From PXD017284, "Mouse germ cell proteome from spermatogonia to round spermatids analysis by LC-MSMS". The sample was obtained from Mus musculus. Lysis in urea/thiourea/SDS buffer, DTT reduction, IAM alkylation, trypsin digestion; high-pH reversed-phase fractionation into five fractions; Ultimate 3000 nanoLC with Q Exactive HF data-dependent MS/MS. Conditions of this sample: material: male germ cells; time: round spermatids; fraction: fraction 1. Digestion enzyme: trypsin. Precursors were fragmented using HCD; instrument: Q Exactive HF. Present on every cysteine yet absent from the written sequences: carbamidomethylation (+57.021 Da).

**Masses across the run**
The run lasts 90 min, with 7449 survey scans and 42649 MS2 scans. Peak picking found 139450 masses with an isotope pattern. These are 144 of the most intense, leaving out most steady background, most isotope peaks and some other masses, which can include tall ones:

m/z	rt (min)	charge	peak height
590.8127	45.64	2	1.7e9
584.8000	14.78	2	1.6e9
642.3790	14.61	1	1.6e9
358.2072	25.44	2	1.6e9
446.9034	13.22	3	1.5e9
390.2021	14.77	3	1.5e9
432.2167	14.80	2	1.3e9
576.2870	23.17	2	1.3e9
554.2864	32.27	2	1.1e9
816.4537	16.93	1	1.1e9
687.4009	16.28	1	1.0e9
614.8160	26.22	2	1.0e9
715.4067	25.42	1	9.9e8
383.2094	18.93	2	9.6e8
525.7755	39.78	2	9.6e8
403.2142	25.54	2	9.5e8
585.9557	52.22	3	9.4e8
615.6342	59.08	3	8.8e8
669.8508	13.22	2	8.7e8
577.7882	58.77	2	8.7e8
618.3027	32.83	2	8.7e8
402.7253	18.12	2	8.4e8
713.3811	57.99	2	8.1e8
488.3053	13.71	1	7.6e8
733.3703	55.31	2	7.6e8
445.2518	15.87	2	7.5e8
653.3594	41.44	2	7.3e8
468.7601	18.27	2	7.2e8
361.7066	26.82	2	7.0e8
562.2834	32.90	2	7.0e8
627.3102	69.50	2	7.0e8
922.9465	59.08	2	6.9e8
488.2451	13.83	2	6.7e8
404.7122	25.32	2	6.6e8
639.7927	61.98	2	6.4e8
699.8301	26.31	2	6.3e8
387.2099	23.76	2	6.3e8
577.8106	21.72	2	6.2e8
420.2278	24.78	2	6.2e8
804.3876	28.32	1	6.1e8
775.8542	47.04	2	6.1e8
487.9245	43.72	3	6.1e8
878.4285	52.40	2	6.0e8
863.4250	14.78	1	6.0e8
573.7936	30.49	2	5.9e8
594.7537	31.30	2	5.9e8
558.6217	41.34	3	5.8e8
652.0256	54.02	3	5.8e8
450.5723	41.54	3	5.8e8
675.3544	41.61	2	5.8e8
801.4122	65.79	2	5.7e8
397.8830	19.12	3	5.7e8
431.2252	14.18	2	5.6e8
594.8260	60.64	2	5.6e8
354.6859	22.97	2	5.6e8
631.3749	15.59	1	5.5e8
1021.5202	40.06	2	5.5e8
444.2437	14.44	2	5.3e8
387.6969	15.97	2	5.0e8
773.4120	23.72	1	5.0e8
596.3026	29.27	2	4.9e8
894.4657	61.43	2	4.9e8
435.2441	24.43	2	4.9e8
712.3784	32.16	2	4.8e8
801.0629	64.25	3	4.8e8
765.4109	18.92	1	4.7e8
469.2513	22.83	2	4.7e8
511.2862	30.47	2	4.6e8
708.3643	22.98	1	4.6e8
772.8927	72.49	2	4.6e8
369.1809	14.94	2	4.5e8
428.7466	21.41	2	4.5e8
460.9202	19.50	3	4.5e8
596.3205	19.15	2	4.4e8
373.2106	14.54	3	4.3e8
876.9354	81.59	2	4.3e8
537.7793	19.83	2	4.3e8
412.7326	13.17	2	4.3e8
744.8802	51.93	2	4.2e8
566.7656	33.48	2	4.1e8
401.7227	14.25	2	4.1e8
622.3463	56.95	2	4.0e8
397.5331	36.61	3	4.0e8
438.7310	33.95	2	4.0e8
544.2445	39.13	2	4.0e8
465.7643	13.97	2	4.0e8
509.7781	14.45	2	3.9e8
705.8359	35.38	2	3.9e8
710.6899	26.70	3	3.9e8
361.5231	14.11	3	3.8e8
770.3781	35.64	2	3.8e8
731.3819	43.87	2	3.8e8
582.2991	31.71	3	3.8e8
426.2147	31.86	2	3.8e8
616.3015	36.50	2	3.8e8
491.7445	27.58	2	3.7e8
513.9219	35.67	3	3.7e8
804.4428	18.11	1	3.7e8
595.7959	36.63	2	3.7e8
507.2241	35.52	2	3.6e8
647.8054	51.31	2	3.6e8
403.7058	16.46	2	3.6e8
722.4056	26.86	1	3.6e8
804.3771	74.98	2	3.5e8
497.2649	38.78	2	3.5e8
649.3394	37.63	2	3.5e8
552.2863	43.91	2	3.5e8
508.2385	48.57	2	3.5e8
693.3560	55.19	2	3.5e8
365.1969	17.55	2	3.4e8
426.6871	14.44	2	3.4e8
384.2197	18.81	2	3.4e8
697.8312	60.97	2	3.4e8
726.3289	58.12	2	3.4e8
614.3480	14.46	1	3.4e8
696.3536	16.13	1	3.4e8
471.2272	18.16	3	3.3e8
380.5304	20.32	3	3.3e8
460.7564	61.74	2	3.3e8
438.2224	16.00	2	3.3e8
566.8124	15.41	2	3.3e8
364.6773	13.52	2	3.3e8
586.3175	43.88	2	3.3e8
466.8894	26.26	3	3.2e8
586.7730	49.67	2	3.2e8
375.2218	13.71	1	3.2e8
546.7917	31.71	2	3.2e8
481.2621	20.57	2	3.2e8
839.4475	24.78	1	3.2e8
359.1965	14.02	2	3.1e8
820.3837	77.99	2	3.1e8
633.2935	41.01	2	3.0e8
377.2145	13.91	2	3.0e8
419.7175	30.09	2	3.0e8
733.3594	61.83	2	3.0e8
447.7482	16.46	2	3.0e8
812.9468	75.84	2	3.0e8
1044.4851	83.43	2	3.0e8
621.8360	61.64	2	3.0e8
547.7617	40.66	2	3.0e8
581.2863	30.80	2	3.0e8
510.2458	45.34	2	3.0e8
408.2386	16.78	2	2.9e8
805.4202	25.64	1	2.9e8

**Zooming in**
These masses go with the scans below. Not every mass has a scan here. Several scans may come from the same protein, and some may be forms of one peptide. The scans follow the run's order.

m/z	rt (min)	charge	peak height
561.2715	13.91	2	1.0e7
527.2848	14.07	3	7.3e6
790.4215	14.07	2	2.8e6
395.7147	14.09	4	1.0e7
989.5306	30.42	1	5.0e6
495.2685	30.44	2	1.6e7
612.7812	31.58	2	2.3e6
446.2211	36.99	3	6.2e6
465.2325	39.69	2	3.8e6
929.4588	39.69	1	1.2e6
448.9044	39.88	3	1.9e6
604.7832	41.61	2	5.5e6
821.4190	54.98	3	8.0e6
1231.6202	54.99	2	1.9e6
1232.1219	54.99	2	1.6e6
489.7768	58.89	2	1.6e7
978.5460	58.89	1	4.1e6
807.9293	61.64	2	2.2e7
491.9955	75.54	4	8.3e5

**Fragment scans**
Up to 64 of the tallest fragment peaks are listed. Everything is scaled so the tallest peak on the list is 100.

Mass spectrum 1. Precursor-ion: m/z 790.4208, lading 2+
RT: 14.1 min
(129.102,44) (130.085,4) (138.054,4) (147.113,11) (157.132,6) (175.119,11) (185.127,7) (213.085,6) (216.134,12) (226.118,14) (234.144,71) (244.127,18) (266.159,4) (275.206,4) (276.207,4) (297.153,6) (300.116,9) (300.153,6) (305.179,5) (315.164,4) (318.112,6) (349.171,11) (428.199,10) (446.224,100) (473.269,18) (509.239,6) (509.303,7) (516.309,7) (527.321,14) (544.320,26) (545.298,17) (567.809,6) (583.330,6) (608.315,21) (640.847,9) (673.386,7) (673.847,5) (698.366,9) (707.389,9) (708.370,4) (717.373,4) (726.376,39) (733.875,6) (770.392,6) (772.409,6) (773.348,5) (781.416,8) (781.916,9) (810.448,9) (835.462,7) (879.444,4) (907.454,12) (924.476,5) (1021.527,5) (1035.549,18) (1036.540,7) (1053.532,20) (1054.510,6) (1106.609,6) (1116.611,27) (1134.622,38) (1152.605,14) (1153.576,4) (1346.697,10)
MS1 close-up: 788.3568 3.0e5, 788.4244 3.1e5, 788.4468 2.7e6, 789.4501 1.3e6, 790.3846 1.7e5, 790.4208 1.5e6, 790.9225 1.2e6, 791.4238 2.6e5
Candidate: IADKVNEHKVPDSK (very strong, 99%)
Source protein: RING finger protein 17 (Rnf17, Q99MV7)
Peaks accounted for: y1-H2O at 129.102 | y1-NH3 at 130.085 | y1 at 147.113 | a2 at 157.132 | b2 at 185.127 | PD internal at 213.085 | y2-H2O at 216.134 | y2 at 234.144 | DK internal at 244.127 | HK internal at 266.159 | PDS internal at 300.116 | b3 at 300.153 | ADK internal at 315.164 | y3 at 349.171 | y4 at 446.224 | b5-H2O at 509.303 | b5 at 527.321 | y5 at 545.298 | b10²⁺ at 567.809 | y11²⁺ at 640.847 | y6 at 673.386 | b12²⁺ at 673.847 | y12²⁺ at 698.366 | b13-H2O²⁺ at 708.370 | b13²⁺ at 717.373 | y13²⁺ at 733.875 | b7 at 770.392 | parent-H2O²⁺ at 781.416 | parent-NH3²⁺ at 781.916 | y7 at 810.448 | b8 at 907.454 | b9 at 1035.549 | y9 at 1053.532 | b10-H2O at 1116.611 | b10 at 1134.622 | y10 at 1152.605 | b12 at 1346.697

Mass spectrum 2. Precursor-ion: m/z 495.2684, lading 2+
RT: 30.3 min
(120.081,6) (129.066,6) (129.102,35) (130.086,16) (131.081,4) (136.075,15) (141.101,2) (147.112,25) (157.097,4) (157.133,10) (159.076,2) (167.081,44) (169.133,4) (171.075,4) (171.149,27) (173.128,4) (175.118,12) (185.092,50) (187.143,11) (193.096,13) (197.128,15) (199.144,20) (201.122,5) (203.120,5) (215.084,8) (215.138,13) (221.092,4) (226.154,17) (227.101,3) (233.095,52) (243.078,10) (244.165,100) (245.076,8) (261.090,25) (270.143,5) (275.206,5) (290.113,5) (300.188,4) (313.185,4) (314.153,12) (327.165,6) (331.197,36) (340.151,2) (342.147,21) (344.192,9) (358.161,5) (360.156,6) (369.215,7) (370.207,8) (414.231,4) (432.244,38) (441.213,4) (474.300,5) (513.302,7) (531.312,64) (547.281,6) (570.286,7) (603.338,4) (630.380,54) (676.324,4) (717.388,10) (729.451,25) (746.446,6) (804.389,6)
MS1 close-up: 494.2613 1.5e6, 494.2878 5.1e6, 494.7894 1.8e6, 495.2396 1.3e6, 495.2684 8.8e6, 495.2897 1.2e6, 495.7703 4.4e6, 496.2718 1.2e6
Candidate: EMVVVTSPK (very strong, 99%)
Source protein: RING finger protein 17 (Rnf17, Q99MV7)
Peaks accounted for: y1-H2O at 129.102 | y1-NH3 at 130.086 | y1 at 147.112 | SP-CO internal at 157.097 | SP-H2O internal at 167.081 | VV-CO internal at 171.149 | VT-CO internal at 173.128 | SP internal at 185.092 | VV internal at 199.144 | VT internal at 201.122 | y2-H2O at 226.154 | a2 at 233.095 | b2-H2O at 243.078 | y2 at 244.165 | b2 at 261.090 | y3-H2O at 313.185 | y3 at 331.197 | b3-H2O at 342.147 | b3 at 360.156 | y4-H2O at 414.231 | y4 at 432.244 | b4-H2O at 441.213 | y5-H2O at 513.302 | y5 at 531.312 | y6 at 630.380 | y7 at 729.451

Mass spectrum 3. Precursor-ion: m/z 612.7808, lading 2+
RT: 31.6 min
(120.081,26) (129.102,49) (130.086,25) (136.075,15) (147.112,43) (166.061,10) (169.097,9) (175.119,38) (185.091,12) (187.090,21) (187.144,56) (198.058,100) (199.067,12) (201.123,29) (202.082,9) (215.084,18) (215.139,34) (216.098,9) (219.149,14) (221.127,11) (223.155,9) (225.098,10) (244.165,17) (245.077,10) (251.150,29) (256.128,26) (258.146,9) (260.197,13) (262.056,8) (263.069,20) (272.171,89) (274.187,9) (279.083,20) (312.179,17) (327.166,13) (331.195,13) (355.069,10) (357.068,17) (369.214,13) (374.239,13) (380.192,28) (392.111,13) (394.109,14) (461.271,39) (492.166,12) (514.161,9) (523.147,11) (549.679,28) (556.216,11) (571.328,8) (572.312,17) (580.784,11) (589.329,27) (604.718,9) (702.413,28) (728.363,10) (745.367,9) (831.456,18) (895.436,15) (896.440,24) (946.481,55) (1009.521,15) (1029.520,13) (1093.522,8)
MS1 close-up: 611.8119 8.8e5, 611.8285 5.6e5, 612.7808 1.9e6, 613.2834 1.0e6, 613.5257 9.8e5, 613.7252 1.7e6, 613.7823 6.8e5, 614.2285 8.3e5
Candidate: MM(+15.99)DEIQSNLK (strong, 90%); or M(+15.99)MDEIQSNLK (very weak, 10%)
Source protein: RING finger protein 17 (Rnf17, Q99MV7)
Peaks accounted for (best match): y1-H2O at 129.102 | y1-NH3 at 130.086 | y1 at 147.112 | b2-CH4SO at 215.084 | y2 at 260.197 | b2 at 279.083 | y3 at 374.239 | M(+15.99)DE internal at 392.111 | b3 at 394.109 | y4 at 461.271 | b4 at 523.147 | parent-CH4SO²⁺ at 580.784 | y5 at 589.329 | y6 at 702.413 | y7 at 831.456 | y8 at 946.481 | y9-CH4SO at 1029.520 | y9 at 1093.522

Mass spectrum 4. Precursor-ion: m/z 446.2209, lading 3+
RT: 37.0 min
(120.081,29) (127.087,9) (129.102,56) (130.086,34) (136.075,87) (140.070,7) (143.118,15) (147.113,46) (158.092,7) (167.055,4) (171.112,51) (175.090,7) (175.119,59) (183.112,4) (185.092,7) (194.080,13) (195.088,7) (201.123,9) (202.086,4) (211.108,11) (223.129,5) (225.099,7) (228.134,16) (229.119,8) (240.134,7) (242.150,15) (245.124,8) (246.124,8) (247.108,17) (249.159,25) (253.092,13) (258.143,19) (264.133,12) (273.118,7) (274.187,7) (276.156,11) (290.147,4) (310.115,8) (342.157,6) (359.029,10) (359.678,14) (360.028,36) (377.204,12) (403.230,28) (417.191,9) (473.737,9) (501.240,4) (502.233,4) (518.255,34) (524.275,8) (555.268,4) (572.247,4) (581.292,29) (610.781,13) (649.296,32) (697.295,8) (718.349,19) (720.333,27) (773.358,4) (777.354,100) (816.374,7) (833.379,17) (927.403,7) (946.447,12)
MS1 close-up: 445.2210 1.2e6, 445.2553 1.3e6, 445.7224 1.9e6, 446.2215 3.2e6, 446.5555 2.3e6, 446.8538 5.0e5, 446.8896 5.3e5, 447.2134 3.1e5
Candidate: VQYLDHGFTEK (very strong, 99%)
Source protein: RING finger protein 17 (Rnf17, Q99MV7)
Peaks accounted for: Imm-F at 120.081 | y1-H2O at 129.102 | y1-NH3 at 130.086 | Imm-Y at 136.075 | y1 at 147.113 | b2-NH3 at 211.108 | b2 at 228.134 | y2-H2O at 258.143 | y2 at 276.156 | DHG internal at 310.115 | HGF internal at 342.157 | y6²⁺ at 359.678 | y3 at 377.204 | y7²⁺ at 417.191 | y8²⁺ at 473.737 | y4 at 524.275 | y9²⁺ at 555.268 | y5 at 581.292 | y10-NH3²⁺ at 610.781 | y6 at 718.349 | y7 at 833.379 | y8 at 946.447

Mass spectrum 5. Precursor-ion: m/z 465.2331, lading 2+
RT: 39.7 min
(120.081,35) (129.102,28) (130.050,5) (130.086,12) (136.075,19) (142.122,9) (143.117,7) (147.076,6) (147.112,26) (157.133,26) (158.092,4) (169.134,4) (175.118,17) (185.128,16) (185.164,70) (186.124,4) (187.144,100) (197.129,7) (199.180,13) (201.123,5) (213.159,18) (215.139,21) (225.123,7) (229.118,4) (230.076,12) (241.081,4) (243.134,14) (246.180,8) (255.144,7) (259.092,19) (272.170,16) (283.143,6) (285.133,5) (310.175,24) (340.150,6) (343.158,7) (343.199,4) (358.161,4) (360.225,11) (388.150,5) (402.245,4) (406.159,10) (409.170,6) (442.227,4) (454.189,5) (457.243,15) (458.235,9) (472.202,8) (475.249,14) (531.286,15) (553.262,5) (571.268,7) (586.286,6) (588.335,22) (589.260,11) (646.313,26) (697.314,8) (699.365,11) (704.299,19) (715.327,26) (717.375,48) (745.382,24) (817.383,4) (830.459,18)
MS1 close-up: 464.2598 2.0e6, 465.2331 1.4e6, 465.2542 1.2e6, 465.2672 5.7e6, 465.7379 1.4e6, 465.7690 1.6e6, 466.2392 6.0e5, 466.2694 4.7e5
Candidate: TIEEFYK (very strong, 99%)
Source protein: RING finger protein 17 (Rnf17, Q99MV7)
Peaks accounted for: Imm-F at 120.081 | y1-H2O at 129.102 | y1-NH3 at 130.086 | Imm-Y at 136.075 | y1 at 147.112 | a2 at 187.144 | b2-H2O at 197.129 | b2 at 215.139 | y4-NH3²⁺ at 285.133 | y2 at 310.175 | EEF-H2O internal at 388.150 | EEF internal at 406.159 | y3 at 457.243 | y4 at 586.286 | y5-H2O at 697.314 | y5 at 715.327
Probably co-isolated: ALVDELNR [z=2] - y1 at 175.118 | b2 at 185.128 | y3 at 402.245 | y4 at 531.286 | y5 at 646.313 | y6 at 745.382

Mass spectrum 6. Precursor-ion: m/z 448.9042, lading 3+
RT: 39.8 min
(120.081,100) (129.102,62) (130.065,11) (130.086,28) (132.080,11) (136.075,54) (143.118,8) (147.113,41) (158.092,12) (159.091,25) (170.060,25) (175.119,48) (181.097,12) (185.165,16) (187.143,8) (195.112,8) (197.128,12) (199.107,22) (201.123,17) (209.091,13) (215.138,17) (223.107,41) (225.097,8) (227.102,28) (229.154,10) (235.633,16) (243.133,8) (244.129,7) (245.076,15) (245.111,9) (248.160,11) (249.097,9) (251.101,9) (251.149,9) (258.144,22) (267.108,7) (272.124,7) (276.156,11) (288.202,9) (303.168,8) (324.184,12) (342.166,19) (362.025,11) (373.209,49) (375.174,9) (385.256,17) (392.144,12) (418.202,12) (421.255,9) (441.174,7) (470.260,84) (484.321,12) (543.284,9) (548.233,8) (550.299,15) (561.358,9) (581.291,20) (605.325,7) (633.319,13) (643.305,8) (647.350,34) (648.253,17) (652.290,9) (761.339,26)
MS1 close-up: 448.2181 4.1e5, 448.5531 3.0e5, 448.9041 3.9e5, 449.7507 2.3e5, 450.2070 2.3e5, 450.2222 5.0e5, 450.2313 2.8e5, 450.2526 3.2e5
Candidate: IKDEFLEPPEK (very strong, 99%)
Source protein: RING finger protein 17 (Rnf17, Q99MV7)
Peaks accounted for: Imm-F at 120.081 | y1-H2O at 129.102 | y1-NH3 at 130.086 | y1 at 147.113 | y4²⁺ at 235.633 | y2-H2O at 258.144 | y2 at 276.156 | y3 at 373.209 | DEF internal at 392.144 | y4 at 470.260 | y5-H2O at 581.291 | a5 at 605.325 | b5 at 633.319

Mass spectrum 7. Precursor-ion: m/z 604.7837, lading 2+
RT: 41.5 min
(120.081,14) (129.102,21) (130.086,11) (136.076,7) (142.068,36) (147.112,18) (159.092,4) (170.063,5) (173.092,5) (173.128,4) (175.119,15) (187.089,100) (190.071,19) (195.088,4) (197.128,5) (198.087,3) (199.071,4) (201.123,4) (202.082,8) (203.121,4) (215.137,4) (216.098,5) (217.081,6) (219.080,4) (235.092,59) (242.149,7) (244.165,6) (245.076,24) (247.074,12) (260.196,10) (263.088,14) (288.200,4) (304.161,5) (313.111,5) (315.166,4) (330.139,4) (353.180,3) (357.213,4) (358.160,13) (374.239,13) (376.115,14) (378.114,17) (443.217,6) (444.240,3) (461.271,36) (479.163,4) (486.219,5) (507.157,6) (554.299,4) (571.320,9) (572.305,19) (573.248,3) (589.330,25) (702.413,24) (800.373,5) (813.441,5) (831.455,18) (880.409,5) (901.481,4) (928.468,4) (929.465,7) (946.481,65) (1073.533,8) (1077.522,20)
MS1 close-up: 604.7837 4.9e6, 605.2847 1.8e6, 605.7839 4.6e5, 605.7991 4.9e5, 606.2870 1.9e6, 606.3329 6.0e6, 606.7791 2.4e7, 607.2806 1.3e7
Compared with scan 3, this peptide measures about 15.99 Da lighter. The peaks in common include scan 3's y1, y2, y3, y4, y5, y6, y7 and y8. Shifted by that mass: that scan's b2 to 263.088, b3 to 378.114, b4 to 507.157, y9 to 1077.522.
Candidate: MMDEIQSNLK (very strong, 99%)
Source protein: RING finger protein 17 (Rnf17, Q99MV7)
Peaks accounted for: y1-H2O at 129.102 | y1-NH3 at 130.086 | y1 at 147.112 | QS-H2O internal at 198.087 | SN internal at 202.082 | QS internal at 216.098 | MD-CO internal at 219.080 | a2 at 235.092 | IQ internal at 242.149 | b2-H2O at 245.076 | MD internal at 247.074 | y2 at 260.196 | b2 at 263.088 | SNL internal at 315.166 | QSN internal at 330.139 | y3-NH3 at 357.213 | DEI internal at 358.160 | y3 at 374.239 | MDE internal at 376.115 | b3 at 378.114 | y4-NH3 at 444.240 | y4 at 461.271 | a4 at 479.163 | DEIQ internal at 486.219 | b4 at 507.157 | y5-H2O at 571.320 | y5-NH3 at 572.305 | y5 at 589.330 | y6 at 702.413 | y7-H2O at 813.441 | y7 at 831.455 | y8-H2O at 928.468 | y8 at 946.481 | y9 at 1077.522

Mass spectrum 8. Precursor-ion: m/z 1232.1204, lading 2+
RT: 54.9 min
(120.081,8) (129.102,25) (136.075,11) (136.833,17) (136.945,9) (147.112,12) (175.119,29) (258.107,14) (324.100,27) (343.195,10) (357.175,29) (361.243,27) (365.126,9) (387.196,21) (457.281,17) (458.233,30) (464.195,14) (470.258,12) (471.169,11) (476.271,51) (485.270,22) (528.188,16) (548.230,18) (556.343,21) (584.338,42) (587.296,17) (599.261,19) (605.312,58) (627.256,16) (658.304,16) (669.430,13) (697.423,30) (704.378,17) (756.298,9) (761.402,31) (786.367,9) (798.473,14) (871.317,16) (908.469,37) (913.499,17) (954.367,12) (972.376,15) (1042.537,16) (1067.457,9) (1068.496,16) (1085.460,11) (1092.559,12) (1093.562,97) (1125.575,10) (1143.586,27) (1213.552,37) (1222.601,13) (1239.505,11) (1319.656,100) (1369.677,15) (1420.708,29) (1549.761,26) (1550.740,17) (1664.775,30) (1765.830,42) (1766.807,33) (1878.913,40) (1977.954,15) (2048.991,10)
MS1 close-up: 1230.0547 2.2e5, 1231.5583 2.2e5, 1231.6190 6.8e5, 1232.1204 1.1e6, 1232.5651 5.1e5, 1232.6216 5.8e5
Candidate: KVDAAVLTDETPEPPLQAEAPDR at M+1 (very strong, 99%)
Source protein: RING finger protein 17 (Rnf17, Q99MV7)
Peaks accounted for: y1 at 175.119 | DAA internal at 258.107 | b3 at 343.195 | VDAA internal at 357.175 | y3 at 387.196 | y4 at 458.233 | b5 at 485.270 | a6 at 556.343 | b6 at 584.338 | y6 at 658.304 | a7 at 669.430 | b7 at 697.423 | y7 at 786.367 | b8 at 798.473 | b9 at 913.499 | b10 at 1042.537 | y10 at 1093.562 | b11-H2O at 1125.575 | b11 at 1143.586 | y11 at 1222.601 | y12 at 1319.656 | b13 at 1369.677 | y13 at 1420.708 | y14 at 1549.761 | y15 at 1664.775 | y16 at 1765.830 | y17 at 1878.913 | y18 at 1977.954 | y19 at 2048.991

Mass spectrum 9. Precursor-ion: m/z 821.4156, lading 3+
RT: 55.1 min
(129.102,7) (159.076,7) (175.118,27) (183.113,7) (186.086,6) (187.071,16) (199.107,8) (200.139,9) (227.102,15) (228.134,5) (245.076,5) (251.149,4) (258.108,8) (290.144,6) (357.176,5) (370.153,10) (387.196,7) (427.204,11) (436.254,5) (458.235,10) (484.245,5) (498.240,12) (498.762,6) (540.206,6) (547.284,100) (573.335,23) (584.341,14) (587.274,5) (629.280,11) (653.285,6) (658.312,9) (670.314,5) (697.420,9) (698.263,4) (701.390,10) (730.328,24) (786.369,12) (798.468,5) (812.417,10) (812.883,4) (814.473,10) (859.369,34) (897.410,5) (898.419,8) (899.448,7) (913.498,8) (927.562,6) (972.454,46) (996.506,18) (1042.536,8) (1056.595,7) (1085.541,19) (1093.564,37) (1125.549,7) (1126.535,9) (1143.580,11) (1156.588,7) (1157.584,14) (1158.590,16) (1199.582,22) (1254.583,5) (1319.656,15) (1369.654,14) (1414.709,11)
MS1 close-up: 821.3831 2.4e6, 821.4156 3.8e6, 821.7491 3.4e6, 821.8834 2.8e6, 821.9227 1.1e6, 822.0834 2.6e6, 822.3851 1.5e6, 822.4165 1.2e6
Candidate: KVDAAVLTDETPEPPLQAEAPDR (very strong, 99%)
Source protein: RING finger protein 17 (Rnf17, Q99MV7)
Peaks accounted for: DA-CO internal at 159.076 | y1 at 175.118 | DA internal at 187.071 | b4-NH3²⁺ at 199.107 | PE internal at 227.102 | DE internal at 245.076 | DAA internal at 258.108 | y2 at 290.144 | VDAA internal at 357.176 | y3 at 387.196 | PPLQ internal at 436.254 | y4 at 458.235 | y9²⁺ at 498.762 | y10²⁺ at 547.284 | b6 at 584.341 | y5 at 587.274 | y6 at 658.312 | b7 at 697.420 | y7 at 786.369 | b8 at 798.468 | y8 at 899.448 | b9 at 913.498 | y9 at 996.506 | b10 at 1042.536 | y10 at 1093.564 | b11 at 1143.580 | y12 at 1319.656

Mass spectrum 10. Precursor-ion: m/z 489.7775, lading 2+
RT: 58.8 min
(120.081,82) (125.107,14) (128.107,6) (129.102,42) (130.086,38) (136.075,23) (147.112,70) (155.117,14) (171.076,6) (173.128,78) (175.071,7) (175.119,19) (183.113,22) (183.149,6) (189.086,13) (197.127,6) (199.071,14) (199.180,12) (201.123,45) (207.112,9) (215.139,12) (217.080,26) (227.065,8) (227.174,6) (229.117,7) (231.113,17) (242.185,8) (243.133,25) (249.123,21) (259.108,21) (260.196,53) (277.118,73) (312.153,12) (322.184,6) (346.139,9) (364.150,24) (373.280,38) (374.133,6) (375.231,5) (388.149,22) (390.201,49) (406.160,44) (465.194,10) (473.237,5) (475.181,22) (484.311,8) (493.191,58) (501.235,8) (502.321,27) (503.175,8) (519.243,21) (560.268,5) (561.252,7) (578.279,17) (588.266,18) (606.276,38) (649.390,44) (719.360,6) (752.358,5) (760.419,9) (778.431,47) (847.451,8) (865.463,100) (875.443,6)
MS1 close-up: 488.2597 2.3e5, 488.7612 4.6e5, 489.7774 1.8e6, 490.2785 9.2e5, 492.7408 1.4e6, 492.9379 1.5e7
Candidate: LSEFELIK (very strong, 99%)
Source protein: RING finger protein 17 (Rnf17, Q99MV7)
Peaks accounted for: Imm-F at 120.081 | y1-H2O at 129.102 | y1-NH3 at 130.086 | y1 at 147.112 | a2 at 173.128 | b2-H2O at 183.113 | SE-CO internal at 189.086 | SE-H2O internal at 199.071 | LI-CO internal at 199.180 | b2 at 201.123 | EL-CO internal at 215.139 | SE internal at 217.080 | LI internal at 227.174 | y2-H2O at 242.185 | EL internal at 243.133 | EF-CO internal at 249.123 | EF-H2O internal at 259.108 | y2 at 260.196 | EF internal at 277.118 | b3-H2O at 312.153 | SEF-H2O internal at 346.139 | SEF internal at 364.150 | y3 at 373.280 | EFE-H2O internal at 388.149 | FEL internal at 390.201 | EFE internal at 406.160 | y4-H2O at 484.311 | SEFE internal at 493.191 | y4 at 502.321 | EFEL internal at 519.243 | a5 at 578.279 | b5-H2O at 588.266 | b5 at 606.276 | y5 at 649.390 | b6 at 719.360 | y6-H2O at 760.419 | y6 at 778.431 | y7-H2O at 847.451 | y7 at 865.463

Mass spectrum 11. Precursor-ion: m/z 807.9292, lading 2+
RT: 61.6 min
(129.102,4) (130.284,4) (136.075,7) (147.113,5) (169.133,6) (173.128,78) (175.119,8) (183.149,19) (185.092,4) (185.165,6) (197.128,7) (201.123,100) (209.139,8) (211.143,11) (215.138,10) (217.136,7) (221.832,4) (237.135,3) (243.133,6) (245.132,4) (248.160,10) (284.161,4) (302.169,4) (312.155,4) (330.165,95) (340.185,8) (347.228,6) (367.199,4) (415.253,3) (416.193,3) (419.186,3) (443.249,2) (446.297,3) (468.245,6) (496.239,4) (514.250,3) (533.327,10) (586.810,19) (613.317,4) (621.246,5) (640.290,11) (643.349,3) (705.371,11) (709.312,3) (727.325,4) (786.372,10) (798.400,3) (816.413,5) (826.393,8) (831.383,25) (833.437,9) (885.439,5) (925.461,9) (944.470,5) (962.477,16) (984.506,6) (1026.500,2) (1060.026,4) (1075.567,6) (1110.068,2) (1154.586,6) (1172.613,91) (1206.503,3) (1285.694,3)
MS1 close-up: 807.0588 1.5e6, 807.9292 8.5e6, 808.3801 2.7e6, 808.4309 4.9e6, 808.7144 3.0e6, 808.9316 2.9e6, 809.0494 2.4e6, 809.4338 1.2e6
Candidate: SLEIPLEQGDSVVTK (very strong, 99%)
Source protein: RING finger protein 17 (Rnf17, Q99MV7)
Peaks accounted for: y1-H2O at 129.102 | y1 at 147.113 | a2 at 173.128 | IP-CO internal at 183.149 | b2 at 201.123 | IP internal at 211.143 | LE-CO internal at 215.138 | LE internal at 243.133 | y2 at 248.160 | a3 at 302.169 | b3-H2O at 312.155 | b3 at 330.165 | EIP internal at 340.185 | y3 at 347.228 | a4 at 415.253 | b4 at 443.249 | y4 at 446.297 | PLEQ internal at 468.245 | y5 at 533.327 | y11²⁺ at 586.810 | PLEQGD internal at 640.290 | y12²⁺ at 643.349 | y7 at 705.371 | y8-NH3 at 816.413 | y8 at 833.437 | y9-H2O at 944.470 | y9 at 962.477 | y10 at 1075.567 | y11 at 1172.613 | y12 at 1285.694

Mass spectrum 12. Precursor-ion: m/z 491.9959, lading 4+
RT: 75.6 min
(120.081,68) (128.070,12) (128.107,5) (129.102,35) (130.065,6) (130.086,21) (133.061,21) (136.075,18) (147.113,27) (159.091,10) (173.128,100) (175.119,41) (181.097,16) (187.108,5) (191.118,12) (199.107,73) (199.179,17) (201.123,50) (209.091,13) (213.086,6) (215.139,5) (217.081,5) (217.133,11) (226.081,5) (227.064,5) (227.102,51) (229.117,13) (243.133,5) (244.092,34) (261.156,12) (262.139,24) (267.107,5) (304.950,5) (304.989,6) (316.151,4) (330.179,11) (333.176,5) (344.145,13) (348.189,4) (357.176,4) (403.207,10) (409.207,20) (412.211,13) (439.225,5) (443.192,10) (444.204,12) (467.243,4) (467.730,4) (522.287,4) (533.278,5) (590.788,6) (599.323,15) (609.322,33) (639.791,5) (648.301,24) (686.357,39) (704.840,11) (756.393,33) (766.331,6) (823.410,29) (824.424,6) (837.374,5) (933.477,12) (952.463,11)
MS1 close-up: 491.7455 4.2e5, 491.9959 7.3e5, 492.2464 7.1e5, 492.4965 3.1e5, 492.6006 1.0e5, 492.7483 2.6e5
Candidate: TVDQLIN(+0.98)DLEHSSSIHR (very strong, 99%)
Source protein: RING finger protein 17 (Rnf17, Q99MV7)
Peaks accounted for: a2 at 173.128 | y1 at 175.119 | b2 at 201.123 | b3 at 316.151 | IN(+0.98)D internal at 344.145 | DQL internal at 357.176 | y7-H2O²⁺ at 403.207 | y7²⁺ at 412.211 | b4 at 444.204 | y8-H2O²⁺ at 467.730 | y9²⁺ at 533.278 | y10²⁺ at 590.788 | y5 at 599.323 | y11-NH3²⁺ at 639.791 | y11²⁺ at 648.301 | y6 at 686.357 | y12²⁺ at 704.840 | y7 at 823.410 | y8 at 952.463

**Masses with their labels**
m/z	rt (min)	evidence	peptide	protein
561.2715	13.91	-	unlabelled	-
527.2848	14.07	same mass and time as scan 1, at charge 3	IADKVNEHKVPDSK	Rnf17
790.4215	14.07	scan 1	IADKVNEHKVPDSK	Rnf17
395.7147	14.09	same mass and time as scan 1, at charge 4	IADKVNEHKVPDSK	Rnf17
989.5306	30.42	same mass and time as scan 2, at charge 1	EMVVVTSPK	Rnf17
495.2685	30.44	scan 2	EMVVVTSPK	Rnf17
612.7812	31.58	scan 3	MM(+15.99)DEIQSNLK (site uncertain)	Rnf17
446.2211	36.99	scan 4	VQYLDHGFTEK	Rnf17
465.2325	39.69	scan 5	TIEEFYK	Rnf17
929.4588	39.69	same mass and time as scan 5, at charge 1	TIEEFYK	Rnf17
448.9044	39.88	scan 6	IKDEFLEPPEK	Rnf17
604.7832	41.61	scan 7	MMDEIQSNLK	Rnf17
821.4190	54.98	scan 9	KVDAAVLTDETPEPPLQAEAPDR	Rnf17
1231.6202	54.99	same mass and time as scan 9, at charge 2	KVDAAVLTDETPEPPLQAEAPDR	Rnf17
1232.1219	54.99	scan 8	KVDAAVLTDETPEPPLQAEAPDR at M+1	Rnf17
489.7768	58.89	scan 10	LSEFELIK	Rnf17
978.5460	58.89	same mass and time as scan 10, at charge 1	LSEFELIK	Rnf17
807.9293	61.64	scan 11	SLEIPLEQGDSVVTK	Rnf17
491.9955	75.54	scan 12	TVDQLIN(+0.98)DLEHSSSIHR	Rnf17

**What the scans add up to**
- Scans 1, 2, 3, 4, 5, 6, 7, 8, 9, 10, 11 and 12: 10 peptides of RING finger protein 17 (Rnf17, Q99MV7). These scans cover residues 115-131, 341-363, 375-383, 734-740, 802-812, 1139-1153, 1165-1178, 1220-1237 and 1277-1287 of its 1640 residues.